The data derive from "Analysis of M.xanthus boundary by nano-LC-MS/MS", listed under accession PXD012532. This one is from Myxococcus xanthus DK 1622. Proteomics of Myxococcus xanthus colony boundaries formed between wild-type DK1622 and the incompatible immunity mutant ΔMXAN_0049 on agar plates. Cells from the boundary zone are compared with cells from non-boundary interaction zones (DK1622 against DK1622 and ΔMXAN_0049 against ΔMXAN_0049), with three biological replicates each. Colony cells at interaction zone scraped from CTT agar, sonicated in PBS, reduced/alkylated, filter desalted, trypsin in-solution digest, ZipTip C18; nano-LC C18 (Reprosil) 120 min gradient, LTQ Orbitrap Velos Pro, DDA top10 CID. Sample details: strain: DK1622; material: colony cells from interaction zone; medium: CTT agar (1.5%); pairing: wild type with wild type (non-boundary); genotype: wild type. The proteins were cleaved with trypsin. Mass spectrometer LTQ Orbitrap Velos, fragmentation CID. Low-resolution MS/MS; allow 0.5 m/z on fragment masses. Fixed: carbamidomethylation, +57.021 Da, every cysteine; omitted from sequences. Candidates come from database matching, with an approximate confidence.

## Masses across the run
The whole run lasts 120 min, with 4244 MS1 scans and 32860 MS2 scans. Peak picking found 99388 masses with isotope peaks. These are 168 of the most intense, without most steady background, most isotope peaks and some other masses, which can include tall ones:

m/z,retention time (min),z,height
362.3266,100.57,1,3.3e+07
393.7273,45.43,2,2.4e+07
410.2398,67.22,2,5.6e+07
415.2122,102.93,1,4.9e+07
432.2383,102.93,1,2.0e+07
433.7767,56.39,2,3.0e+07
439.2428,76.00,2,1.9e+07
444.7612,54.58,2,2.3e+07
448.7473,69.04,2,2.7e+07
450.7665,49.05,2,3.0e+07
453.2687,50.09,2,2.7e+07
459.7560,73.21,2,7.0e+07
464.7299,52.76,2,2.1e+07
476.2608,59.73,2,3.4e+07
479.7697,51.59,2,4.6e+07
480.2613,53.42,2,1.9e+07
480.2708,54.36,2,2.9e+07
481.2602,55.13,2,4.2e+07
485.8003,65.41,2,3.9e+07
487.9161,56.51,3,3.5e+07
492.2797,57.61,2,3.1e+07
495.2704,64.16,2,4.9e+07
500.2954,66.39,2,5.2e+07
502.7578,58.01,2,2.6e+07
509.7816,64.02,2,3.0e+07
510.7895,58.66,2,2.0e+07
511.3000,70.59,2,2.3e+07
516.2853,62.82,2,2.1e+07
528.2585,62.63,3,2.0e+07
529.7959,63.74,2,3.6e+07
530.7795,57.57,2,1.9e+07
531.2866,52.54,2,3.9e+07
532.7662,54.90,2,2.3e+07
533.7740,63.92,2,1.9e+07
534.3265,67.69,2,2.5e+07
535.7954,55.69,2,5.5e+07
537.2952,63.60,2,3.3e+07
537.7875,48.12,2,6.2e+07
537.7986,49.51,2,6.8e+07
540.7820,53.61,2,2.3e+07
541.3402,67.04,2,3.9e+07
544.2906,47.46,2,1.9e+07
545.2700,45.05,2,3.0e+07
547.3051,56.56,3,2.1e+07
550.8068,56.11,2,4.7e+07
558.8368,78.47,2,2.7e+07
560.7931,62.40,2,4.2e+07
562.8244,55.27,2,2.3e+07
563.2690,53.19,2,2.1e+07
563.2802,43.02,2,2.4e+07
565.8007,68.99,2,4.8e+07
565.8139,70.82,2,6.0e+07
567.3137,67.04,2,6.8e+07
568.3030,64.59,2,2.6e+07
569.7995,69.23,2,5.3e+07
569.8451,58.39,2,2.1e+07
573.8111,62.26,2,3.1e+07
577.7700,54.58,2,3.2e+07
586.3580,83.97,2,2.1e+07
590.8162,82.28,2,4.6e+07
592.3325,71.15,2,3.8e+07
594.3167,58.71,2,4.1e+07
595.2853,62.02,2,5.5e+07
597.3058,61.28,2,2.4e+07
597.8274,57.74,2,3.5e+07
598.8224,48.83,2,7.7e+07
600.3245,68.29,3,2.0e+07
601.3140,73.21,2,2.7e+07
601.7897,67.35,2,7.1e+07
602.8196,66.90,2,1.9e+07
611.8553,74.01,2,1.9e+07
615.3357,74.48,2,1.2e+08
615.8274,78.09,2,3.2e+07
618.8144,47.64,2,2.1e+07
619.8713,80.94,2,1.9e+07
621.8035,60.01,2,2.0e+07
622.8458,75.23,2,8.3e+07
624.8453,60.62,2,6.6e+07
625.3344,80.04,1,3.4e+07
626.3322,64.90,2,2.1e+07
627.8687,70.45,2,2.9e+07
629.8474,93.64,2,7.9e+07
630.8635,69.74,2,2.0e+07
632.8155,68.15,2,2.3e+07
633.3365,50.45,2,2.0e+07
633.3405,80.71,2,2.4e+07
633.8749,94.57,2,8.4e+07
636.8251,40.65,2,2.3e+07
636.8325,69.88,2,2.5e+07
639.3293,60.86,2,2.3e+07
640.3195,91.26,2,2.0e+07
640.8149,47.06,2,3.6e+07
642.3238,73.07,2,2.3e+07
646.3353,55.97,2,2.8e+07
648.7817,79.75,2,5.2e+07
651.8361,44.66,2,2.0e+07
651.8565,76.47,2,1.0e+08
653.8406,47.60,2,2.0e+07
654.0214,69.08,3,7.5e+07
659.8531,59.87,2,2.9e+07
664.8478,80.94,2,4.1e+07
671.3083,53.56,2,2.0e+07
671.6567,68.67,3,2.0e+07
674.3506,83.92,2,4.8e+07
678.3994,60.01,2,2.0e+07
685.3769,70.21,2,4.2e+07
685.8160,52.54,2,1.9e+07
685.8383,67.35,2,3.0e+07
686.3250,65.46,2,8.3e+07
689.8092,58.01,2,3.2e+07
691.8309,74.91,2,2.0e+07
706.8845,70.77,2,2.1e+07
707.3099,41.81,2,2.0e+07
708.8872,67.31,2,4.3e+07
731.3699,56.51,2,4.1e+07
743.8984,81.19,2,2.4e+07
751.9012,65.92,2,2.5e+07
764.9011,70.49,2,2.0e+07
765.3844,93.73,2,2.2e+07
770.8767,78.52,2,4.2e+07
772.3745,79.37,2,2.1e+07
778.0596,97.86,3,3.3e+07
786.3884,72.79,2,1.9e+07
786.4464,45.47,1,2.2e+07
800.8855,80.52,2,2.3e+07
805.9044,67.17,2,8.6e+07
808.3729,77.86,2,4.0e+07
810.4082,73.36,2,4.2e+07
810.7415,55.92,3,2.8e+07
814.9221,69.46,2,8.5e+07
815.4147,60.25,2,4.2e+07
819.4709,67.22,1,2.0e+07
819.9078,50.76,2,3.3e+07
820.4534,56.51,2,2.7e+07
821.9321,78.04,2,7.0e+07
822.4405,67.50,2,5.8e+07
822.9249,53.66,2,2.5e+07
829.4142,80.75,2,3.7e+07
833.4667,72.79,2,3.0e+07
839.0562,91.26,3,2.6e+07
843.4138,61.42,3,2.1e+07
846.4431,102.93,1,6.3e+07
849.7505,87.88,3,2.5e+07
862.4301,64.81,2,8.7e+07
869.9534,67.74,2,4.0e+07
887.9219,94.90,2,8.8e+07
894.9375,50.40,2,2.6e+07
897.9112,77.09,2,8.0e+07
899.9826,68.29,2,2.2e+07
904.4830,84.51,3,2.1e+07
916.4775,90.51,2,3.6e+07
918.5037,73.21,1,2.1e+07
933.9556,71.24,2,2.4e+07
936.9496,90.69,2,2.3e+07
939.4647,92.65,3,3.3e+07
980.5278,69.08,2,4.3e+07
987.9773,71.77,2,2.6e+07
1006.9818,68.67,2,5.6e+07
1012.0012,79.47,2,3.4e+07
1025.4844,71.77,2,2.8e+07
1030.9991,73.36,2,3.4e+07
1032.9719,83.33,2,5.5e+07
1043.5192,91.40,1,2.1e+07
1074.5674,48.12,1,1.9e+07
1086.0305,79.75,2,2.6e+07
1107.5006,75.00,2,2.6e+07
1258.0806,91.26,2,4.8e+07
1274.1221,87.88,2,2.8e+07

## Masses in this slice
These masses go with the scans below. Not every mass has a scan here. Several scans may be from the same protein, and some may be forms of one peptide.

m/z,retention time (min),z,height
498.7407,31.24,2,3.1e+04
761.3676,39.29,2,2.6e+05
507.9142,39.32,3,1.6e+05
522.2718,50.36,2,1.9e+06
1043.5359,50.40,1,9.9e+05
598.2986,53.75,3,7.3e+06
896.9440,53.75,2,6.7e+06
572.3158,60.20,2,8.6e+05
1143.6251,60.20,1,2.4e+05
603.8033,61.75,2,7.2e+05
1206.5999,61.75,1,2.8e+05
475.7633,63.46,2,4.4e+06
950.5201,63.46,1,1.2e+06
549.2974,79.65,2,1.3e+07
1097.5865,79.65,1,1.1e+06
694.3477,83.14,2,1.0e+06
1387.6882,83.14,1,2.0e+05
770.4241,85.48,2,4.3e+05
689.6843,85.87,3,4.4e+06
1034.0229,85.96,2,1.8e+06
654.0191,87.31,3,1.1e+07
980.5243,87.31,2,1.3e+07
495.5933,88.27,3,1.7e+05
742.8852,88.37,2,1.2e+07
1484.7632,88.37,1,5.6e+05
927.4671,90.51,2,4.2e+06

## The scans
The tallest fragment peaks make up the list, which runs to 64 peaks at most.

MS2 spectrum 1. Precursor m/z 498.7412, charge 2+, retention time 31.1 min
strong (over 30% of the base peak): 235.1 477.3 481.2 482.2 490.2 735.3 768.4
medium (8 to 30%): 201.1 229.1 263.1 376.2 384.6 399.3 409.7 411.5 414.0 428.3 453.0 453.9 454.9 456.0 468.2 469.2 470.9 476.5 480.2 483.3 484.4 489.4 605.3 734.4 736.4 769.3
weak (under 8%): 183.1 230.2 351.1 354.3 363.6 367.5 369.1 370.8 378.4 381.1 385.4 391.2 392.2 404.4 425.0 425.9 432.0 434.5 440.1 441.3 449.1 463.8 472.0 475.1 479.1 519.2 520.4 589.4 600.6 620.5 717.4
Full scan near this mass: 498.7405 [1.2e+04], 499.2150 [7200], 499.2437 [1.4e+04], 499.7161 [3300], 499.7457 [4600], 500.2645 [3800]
Fragment annotation: 768.4 y6, 477.3 y4, 229.1 b2, 769.3 y6 M+1, 605.3 y5, 376.2 y3, 201.1 a2, 520.4 b4, 392.2 b3
Likeliest peptide: VEYQTSNR (confident, 98%)

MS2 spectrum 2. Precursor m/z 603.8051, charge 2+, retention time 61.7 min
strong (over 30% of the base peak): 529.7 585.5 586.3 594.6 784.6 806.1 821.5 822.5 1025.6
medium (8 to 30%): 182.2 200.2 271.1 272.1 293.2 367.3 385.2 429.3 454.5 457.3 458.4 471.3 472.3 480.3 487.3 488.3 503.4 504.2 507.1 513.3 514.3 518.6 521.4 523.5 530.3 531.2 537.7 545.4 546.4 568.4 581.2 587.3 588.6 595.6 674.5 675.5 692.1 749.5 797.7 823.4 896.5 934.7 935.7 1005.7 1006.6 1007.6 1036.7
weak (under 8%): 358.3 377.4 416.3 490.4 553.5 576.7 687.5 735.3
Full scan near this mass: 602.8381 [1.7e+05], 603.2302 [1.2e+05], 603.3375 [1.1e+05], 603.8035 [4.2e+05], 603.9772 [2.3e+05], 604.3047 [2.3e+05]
Fragment annotation: 1025.6 b10, 594.6 precursor-H2O++, 822.5 y7, 896.5 b9, 797.7 b8, 182.2 y1, 385.2 b4, 823.4 y7 M+1, 1036.7 y9, 367.3 b4-H2O, 293.2 y2-H2O, 735.3 y6
Likeliest peptide: GITISTSHVEY (confident, 99%)

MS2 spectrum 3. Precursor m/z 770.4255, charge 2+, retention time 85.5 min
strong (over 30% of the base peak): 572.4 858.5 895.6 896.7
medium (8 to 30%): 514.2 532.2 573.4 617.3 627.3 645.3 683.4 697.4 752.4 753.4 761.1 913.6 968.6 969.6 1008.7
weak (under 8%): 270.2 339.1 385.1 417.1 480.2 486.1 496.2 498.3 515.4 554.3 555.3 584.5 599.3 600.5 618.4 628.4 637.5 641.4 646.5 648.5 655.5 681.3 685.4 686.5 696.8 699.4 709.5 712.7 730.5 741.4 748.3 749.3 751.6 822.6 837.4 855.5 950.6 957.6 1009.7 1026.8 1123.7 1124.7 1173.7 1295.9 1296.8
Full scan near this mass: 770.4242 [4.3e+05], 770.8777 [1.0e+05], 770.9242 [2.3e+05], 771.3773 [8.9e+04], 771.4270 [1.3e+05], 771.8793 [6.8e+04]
Fragment annotation: 895.6 y9, 572.4 y6, 896.7 y9 M+1, 645.3 b6, 968.6 b9, 514.2 b5-H2O, 573.4 y6 M+1, 1008.7 y10, 617.3 a6, 627.3 b6-H2O, 969.6 b9 M+1, 532.2 b5, 1123.7 y11, 855.5 b8, 685.4 y7, 1295.9 y13, 417.1 b4, 1009.7 y10 M+1, 950.6 b9-H2O, 1124.7 y11 M+1, 837.4 b8-H2O, 515.4 b5-H2O M+1, 1296.8 y13 M+1, 555.3 y6-NH3, 554.3 y6-H2O, 648.5 y13++, 628.4 b6-H2O M+1
Likeliest peptide: FPGDDIPIIPGSALK (confident, 99%)

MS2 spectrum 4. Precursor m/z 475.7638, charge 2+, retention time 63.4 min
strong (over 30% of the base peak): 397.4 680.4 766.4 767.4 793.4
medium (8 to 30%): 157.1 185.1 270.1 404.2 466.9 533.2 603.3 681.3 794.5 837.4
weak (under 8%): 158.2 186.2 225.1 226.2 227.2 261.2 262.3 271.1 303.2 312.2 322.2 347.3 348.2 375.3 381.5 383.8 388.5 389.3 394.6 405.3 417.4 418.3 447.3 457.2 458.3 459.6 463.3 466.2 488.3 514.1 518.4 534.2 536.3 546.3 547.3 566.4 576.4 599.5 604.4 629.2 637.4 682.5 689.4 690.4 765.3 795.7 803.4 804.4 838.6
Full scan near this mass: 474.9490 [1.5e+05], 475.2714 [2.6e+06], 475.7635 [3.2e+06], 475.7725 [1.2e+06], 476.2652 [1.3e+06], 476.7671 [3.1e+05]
Fragment annotation: 766.4 y6, 767.4 y6 M+1, 185.1 b2, 157.1 a2, 837.4 y7, 466.9 precursor-H2O++, 603.3 y5, 838.6 y7 M+1, 383.8 y6++, 348.2 b3, 375.3 y3, 689.4 b6, 804.4 b7, 604.4 y5 M+1, 463.3 b4, 488.3 y4, 690.4 b6 M+1
Likeliest peptide: LAYDLIDK (confident, 99%)

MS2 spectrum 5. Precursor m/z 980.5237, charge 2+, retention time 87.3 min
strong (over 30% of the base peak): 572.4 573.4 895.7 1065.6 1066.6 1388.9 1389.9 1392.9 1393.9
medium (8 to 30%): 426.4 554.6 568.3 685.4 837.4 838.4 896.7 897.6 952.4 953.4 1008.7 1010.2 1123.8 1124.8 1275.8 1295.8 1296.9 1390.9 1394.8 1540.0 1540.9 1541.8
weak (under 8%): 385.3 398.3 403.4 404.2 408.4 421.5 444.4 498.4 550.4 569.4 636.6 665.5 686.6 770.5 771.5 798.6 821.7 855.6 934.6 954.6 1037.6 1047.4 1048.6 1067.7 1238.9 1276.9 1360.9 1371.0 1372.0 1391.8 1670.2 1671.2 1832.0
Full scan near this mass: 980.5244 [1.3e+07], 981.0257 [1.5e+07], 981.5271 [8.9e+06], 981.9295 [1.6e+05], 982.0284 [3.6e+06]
Relative to scan 3, this peptide measures about 420.20 Da heavier. The peaks in common include that scan's y6, y7, y9, y10, y11 and y13. Moved by the same mass: that scan's b4 to 837.4 (b7 here), b5 to 952.4 (b8 here), b6 to 1065.6 (b9 here), b8 to 1275.8 (b11 here), b9 to 1388.9 (b12 here).
Fragment annotation: 572.4 y6, 1388.9 b12, 1392.9 y14, 1389.9 b12 M+1, 895.7 y9, 1393.9 y14 M+1, 1065.6 b9, 573.4 y6 M+1, 1066.6 b9 M+1, 896.7 y9 M+1, 1123.8 y11, 952.4 b8, 1008.7 y10, 568.3 b4, 837.4 b7, 685.4 y7, 1275.8 b11, 1540.0 y15, 1124.8 y11 M+1, 953.4 b8 M+1, 1295.8 y13, 1540.9 y15 M+1, 550.4 b4-H2O, 1047.4 b9-H2O, 569.4 b4 M+1, 686.6 y7 M+1, 1276.9 b11 M+1, 770.5 y15++, 1037.6 a9, 1360.9 a12, 403.4 b3-H2O, 1832.0 y17, 665.5 b5, 934.6 b8-H2O, 798.6 y8, 421.5 b3
Likeliest peptide: KYEFPGDDIPIIPGSALK (confident, 99%)

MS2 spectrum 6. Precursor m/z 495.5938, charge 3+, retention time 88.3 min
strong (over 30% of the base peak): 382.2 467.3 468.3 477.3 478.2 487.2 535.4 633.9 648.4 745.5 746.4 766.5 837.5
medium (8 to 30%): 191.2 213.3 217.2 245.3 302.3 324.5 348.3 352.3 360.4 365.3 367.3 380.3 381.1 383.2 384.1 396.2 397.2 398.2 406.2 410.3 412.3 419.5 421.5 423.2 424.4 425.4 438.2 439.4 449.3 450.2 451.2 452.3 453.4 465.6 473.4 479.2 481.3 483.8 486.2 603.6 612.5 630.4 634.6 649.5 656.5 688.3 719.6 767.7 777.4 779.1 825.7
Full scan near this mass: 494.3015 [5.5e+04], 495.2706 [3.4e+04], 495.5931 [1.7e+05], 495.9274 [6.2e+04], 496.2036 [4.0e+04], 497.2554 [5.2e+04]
Relative to scan 4, the neutral mass is about 534.25 Da heavier. The peaks in common include that scan's y6 and y7. Shifted by that mass: that scan's b2 to 719.6 (b8 here).
Fragment annotation: 766.5 y6, 535.4 b6, 837.5 y7, 648.4 b7, 360.4 b8++, 719.6 b8, 419.5 y7++, 630.4 b7-H2O, 649.5 b7 M+1, 612.5 b12++, 767.7 y6 M+1
Likeliest peptide: TGGATFLAYDLIDK (fairly confident, 90%)

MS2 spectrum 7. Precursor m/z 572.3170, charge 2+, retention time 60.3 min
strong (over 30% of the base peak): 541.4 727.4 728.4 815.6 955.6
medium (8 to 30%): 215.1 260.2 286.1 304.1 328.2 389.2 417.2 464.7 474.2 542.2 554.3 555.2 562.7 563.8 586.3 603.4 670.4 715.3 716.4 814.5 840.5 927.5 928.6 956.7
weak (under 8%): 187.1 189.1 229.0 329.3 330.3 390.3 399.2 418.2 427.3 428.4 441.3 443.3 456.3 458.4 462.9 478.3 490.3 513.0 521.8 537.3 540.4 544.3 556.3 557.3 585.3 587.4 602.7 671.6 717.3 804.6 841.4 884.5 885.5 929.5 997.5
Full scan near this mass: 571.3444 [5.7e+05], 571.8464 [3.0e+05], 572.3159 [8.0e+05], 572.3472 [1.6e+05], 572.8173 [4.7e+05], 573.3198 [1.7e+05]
Fragment annotation: 727.4 y7, 541.4 y5, 728.4 y7 M+1, 955.6 y9, 304.1 b3, 417.2 b4, 389.2 a4, 840.5 y8, 670.4 y6, 603.4 b6, 956.7 y9 M+1, 474.2 b5, 260.2 y2, 286.1 b3-H2O, 542.2 y5 M+1, 884.5 b9, 841.4 y8 M+1, 427.3 y4-NH3, 585.3 b6-H2O, 456.3 b5-H2O, 997.5 b10, 399.2 b4-H2O, 478.3 y9++, 418.2 b4 M+1, 189.1 b2, 671.6 y6 M+1, 521.8 y10++, 885.5 b9 M+1
Likeliest peptide: TSDIGEPAILK (confident, 99%)

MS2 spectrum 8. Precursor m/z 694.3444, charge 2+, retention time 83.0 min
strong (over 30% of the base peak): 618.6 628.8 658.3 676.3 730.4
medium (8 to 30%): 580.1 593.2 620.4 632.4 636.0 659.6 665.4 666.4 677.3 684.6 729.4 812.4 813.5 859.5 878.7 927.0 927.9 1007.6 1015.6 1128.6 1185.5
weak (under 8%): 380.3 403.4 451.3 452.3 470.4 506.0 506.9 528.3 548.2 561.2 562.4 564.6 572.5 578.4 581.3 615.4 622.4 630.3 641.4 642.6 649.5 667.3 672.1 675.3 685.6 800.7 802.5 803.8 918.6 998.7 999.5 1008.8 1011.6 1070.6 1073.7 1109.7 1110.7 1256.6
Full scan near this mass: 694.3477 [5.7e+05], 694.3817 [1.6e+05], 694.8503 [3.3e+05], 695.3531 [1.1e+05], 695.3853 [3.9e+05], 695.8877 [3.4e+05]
Fragment annotation: 658.3 b6, 730.4 y8, 729.4 b7, 1128.6 b11, 1185.5 b12, 630.3 a6
Likeliest peptide: LLDQGMAGDNIGAL (confident, 99%)

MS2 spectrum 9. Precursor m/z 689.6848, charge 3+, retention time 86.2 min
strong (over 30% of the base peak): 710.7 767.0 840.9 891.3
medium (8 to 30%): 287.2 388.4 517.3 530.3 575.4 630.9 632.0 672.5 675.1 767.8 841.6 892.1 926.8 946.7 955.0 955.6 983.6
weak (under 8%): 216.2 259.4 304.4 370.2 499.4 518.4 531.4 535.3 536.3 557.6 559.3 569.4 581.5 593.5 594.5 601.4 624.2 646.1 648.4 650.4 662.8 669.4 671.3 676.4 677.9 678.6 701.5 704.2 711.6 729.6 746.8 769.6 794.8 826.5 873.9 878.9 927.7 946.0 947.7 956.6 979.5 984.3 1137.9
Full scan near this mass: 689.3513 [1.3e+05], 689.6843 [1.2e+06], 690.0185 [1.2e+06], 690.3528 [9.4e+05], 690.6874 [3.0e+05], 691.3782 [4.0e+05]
Compared with scan 6, the neutral mass is about 582.27 Da heavier. Shared peaks include scan 6's b6 and b7. Shifted by that mass, divided by the ion's charge: that scan's y7++ to 710.7 (y12++ here).
Fragment annotation: 891.3 y15++, 840.9 y14++, 767.0 y13++, 710.7 y12++, 675.1 y11++, 955.0 y17++, 926.8 y16++, 530.3 y4, 388.4 b5, 517.3 b6-H2O, 983.6 y18++, 287.2 b4, 593.5 y10++, 370.2 b5-H2O, 531.4 y4 M+1, 499.4 b10++, 535.3 b6, 601.4 y5, 648.4 b7, 304.4 y2, 729.6 y6, 216.2 b3, 979.5 b10-H2O, 518.4 b6-H2O M+1, 769.6 b15++, 826.5 y7-H2O
Likeliest peptide: TGGATFLAYDLIDKAPEER (confident, 99%)

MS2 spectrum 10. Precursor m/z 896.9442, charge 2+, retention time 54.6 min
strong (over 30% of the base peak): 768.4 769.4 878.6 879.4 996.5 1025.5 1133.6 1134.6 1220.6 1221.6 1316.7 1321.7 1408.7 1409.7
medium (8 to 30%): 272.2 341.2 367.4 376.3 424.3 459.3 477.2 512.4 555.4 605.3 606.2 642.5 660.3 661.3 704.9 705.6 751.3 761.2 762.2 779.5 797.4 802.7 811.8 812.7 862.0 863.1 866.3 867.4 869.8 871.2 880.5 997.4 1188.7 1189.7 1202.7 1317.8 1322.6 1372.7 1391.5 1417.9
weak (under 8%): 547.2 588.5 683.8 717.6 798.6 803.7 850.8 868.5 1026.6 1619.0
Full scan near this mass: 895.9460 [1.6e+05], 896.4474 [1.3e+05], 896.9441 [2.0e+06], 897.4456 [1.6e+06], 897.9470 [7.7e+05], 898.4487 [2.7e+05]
Compared with scan 2, the neutral mass is about 586.28 Da heavier. The peaks in common include scan 2's b8 and b10. Shifted by that mass: that scan's y1 to 768.4 (y6 here), y6 to 1321.7 (y11 here), y7 to 1408.7 (y12 here).
Fragment annotation: 1133.6 y9, 996.5 y8, 768.4 y6, 879.4 y7-H2O, 1408.7 y12, 1220.6 y10, 1134.6 y9 M+1, 1409.7 y12 M+1, 1025.5 b10, 1316.7 b12, 1221.6 y10 M+1, 878.6 b9-H2O, 1321.7 y11, 769.4 y6 M+1, 605.3 y5, 811.8 y14++, 477.2 y4, 1188.7 b11, 779.5 b8-H2O, 704.9 y12++, 797.4 b8, 1322.6 y11 M+1, 880.5 y7-H2O M+1, 997.4 y8 M+1, 661.3 y11++, 606.2 y5 M+1, 1189.7 b11 M+1, 751.3 y6-NH3, 642.5 b7-H2O, 272.2 b3, 367.4 b4-H2O, 660.3 b7, 1317.8 b12 M+1, 555.4 b6-H2O, 459.3 y4-H2O, 376.3 y3, 1026.6 b10 M+1, 798.6 b8 M+1
Likeliest peptide: GITISTSHVEYQTSNR (confident, 99%)

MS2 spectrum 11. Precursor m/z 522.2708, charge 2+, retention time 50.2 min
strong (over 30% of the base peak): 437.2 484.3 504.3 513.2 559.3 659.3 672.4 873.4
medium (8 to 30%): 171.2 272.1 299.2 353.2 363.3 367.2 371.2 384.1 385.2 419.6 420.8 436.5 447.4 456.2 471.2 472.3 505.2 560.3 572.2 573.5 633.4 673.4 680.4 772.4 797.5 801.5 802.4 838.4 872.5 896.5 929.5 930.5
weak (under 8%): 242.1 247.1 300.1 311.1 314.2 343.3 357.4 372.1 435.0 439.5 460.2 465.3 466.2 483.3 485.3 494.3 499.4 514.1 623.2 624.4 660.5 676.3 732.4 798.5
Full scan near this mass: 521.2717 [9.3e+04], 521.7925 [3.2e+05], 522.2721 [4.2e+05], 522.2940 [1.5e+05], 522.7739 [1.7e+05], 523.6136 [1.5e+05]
Relative to scan 2, this peptide measures about 163.07 Da lighter. Shared peaks include scan 2's b4, b8 and b9. Moved by the same mass: that scan's y6 to 572.2 (y5 here), y7 to 659.3 (y6 here), y9 to 873.4 (y8 here).
Fragment annotation: 513.2 precursor-H2O++, 659.3 y6, 873.4 y8, 437.2 y8++, 896.5 b9, 772.4 y7, 367.2 b4-H2O or y3-NH3, 572.2 y5, 272.1 b3, 385.2 b4, 797.5 b8, 471.2 y4, 171.2 b2, 384.1 y3, 798.5 b8 M+1, 247.1 y2
Likeliest peptide: GITISTSHVE (confident, 99%)

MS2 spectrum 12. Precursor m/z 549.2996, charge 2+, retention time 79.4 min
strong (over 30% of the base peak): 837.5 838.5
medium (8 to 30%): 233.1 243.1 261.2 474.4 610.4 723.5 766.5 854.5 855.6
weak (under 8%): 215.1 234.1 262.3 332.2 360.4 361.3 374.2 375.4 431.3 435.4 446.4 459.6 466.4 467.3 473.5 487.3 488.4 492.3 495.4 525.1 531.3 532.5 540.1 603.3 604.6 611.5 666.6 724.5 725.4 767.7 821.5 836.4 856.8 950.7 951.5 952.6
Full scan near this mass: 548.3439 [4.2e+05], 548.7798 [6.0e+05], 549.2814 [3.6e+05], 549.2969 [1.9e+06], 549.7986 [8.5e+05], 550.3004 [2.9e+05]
Compared with scan 4, this peptide measures about 147.07 Da heavier. The peaks in common include scan 4's y5, y6 and y7. Shifted by that mass: scan 4's b2 to 332.2 (b3 here), b3 to 495.4 (b4 here), b4 to 610.4 (b5 here), b6 to 836.4 (b7 here), b7 to 951.5 (b8 here).
Fragment annotation: 837.5 y7, 838.5 y7 M+1, 233.1 a2, 261.2 b2, 766.5 y6, 610.4 b5, 723.5 b6, 243.1 b2-H2O, 603.3 y5, 767.7 y6 M+1, 332.2 b3, 611.5 b5 M+1, 724.5 b6 M+1, 951.5 b8, 950.7 y8, 495.4 b4, 836.4 b7, 952.6 b8 M+1
Likeliest peptide: FLAYDLIDK (confident, 99%)

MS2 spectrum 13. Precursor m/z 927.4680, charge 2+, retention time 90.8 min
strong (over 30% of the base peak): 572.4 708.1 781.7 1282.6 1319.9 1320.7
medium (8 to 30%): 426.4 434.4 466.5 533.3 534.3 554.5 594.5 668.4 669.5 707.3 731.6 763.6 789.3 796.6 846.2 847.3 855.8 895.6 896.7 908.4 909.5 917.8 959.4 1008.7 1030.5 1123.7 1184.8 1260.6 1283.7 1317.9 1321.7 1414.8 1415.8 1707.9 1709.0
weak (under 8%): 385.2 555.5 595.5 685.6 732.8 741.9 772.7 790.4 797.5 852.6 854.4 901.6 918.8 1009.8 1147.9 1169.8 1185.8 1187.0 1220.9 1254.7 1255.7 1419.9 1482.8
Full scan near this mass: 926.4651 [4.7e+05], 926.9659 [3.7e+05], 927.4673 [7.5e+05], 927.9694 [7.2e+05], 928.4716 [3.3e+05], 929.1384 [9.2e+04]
Compared with scan 5, this peptide measures about 106.11 Da lighter. The peaks in common include scan 5's y6, y7, y9, y10 and y11. Shifted by that mass: that scan's b9 to 959.4 (b8 here), b12 to 1282.6 (b11 here).
Fragment annotation: 781.7 y15++, 1282.6 b11, 708.1 y14++, 572.4 y6, 1414.8 y14, 846.2 b7 or y16++, 1008.7 y10, 895.6 y9, 1283.7 b11 M+1, 668.4 y7-NH3, 1317.9 y13, 1415.8 y14 M+1, 959.4 b8, 1707.9 b16, 669.5 y7-NH3 M+1, 554.5 y6-H2O, 1260.6 y12, 1123.7 y11, 896.7 y9 M+1, 1709.0 b16 M+1, 1254.7 a11, 685.6 y7, 1009.8 y10 M+1, 772.7 y15-H2O++
Likeliest peptide: YEFPGDDIPIIPGSALK with a sodium ion in place of a proton (+21.982 Da); the site is not settled (fairly confident, 90%)

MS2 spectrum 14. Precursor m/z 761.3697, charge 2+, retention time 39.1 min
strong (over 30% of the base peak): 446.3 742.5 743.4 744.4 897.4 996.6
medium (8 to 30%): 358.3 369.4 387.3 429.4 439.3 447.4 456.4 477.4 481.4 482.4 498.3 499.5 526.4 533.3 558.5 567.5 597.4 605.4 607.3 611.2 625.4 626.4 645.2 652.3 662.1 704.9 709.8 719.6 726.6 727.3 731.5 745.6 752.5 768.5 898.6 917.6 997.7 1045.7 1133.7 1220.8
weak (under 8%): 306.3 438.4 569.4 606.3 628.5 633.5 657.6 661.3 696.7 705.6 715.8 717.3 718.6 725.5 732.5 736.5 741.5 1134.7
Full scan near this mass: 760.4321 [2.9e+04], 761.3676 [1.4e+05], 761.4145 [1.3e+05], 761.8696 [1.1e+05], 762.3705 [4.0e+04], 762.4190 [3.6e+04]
Compared with scan 10, the neutral mass is about 271.15 Da lighter. The peaks in common include that scan's y4, y5, y6, y8, y9, y10 and y12++. Moved by the same mass: scan 10's b8 to 526.4 (b5 here), b11 to 917.6 (b8 here), b12 to 1045.7 (b9 here).
Fragment annotation: 897.4 y7, 996.6 y8, 625.4 b6, 898.6 y7 M+1, 997.7 y8 M+1, 704.9 y12++, 567.5 y9++, 526.4 b5, 605.4 y5, 1133.7 y9, 498.3 a5, 477.4 y4, 752.5 precursor-H2O++, 358.3 y3-H2O, 768.5 y6, 1220.8 y10, 1045.7 b9, 597.4 a6, 917.6 b8, 626.4 b6 M+1, 606.3 y5 M+1, 736.5 b7-H2O, 1134.7 y9 M+1
Likeliest peptide: ISTSHVEYQTSNR (confident, 99%)

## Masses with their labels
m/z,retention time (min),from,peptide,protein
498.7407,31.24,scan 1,VEYQTSNR,tuf2 (or a close relative)
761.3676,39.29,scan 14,ISTSHVEYQTSNR,tuf2 (or a close relative)
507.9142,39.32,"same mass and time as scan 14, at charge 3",ISTSHVEYQTSNR,tuf2 (or a close relative)
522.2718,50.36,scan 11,GITISTSHVE,tuf2 (or a close relative)
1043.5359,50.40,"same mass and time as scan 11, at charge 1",GITISTSHVE,tuf2 (or a close relative)
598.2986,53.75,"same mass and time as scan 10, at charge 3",GITISTSHVEYQTSNR,tuf2 (or a close relative)
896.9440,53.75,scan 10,GITISTSHVEYQTSNR,tuf2 (or a close relative)
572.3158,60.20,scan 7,TSDIGEPAILK,tuf2 (or a close relative)
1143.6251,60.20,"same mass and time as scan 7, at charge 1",TSDIGEPAILK,tuf2 (or a close relative)
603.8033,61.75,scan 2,GITISTSHVEY,tuf2 (or a close relative)
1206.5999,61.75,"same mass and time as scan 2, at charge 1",GITISTSHVEY,tuf2 (or a close relative)
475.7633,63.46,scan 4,LAYDLIDK,tuf2 (or a close relative)
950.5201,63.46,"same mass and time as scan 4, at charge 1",LAYDLIDK,tuf2 (or a close relative)
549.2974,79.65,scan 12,FLAYDLIDK,tuf2 (or a close relative)
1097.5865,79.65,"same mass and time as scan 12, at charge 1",FLAYDLIDK,tuf2 (or a close relative)
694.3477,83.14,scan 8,LLDQGMAGDNIGAL,tuf2 (or a close relative)
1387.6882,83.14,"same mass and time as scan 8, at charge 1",LLDQGMAGDNIGAL,tuf2 (or a close relative)
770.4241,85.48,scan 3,FPGDDIPIIPGSALK,tuf2 (or a close relative)
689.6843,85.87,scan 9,TGGATFLAYDLIDKAPEER,tuf2 (or a close relative)
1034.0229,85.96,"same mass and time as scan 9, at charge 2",TGGATFLAYDLIDKAPEER,tuf2 (or a close relative)
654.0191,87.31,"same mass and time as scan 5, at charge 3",KYEFPGDDIPIIPGSALK,tuf2 (or a close relative)
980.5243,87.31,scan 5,KYEFPGDDIPIIPGSALK,tuf2 (or a close relative)
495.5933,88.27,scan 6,TGGATFLAYDLIDK,tuf2 (or a close relative)
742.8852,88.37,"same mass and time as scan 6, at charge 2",TGGATFLAYDLIDK,tuf2 (or a close relative)
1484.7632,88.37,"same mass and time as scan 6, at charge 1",TGGATFLAYDLIDK,tuf2 (or a close relative)
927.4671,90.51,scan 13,"YEFPGDDIPIIPGSALK and a sodium ion in place of a proton (+21.982 Da), position not fixed by the fragments",tuf2 (or a close relative)

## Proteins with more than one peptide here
- Scans 1, 2, 3, 4, 5, 6, 7, 8, 9, 10, 11, 12, 13 and 14: 14 peptides of Elongation factor Tu 2 (tuf2, Q1D776). These scans cover residues 39-57, 60-75, 160-177, 183-193 and 267-280 of its 396 residues. Each could also come from a close relative.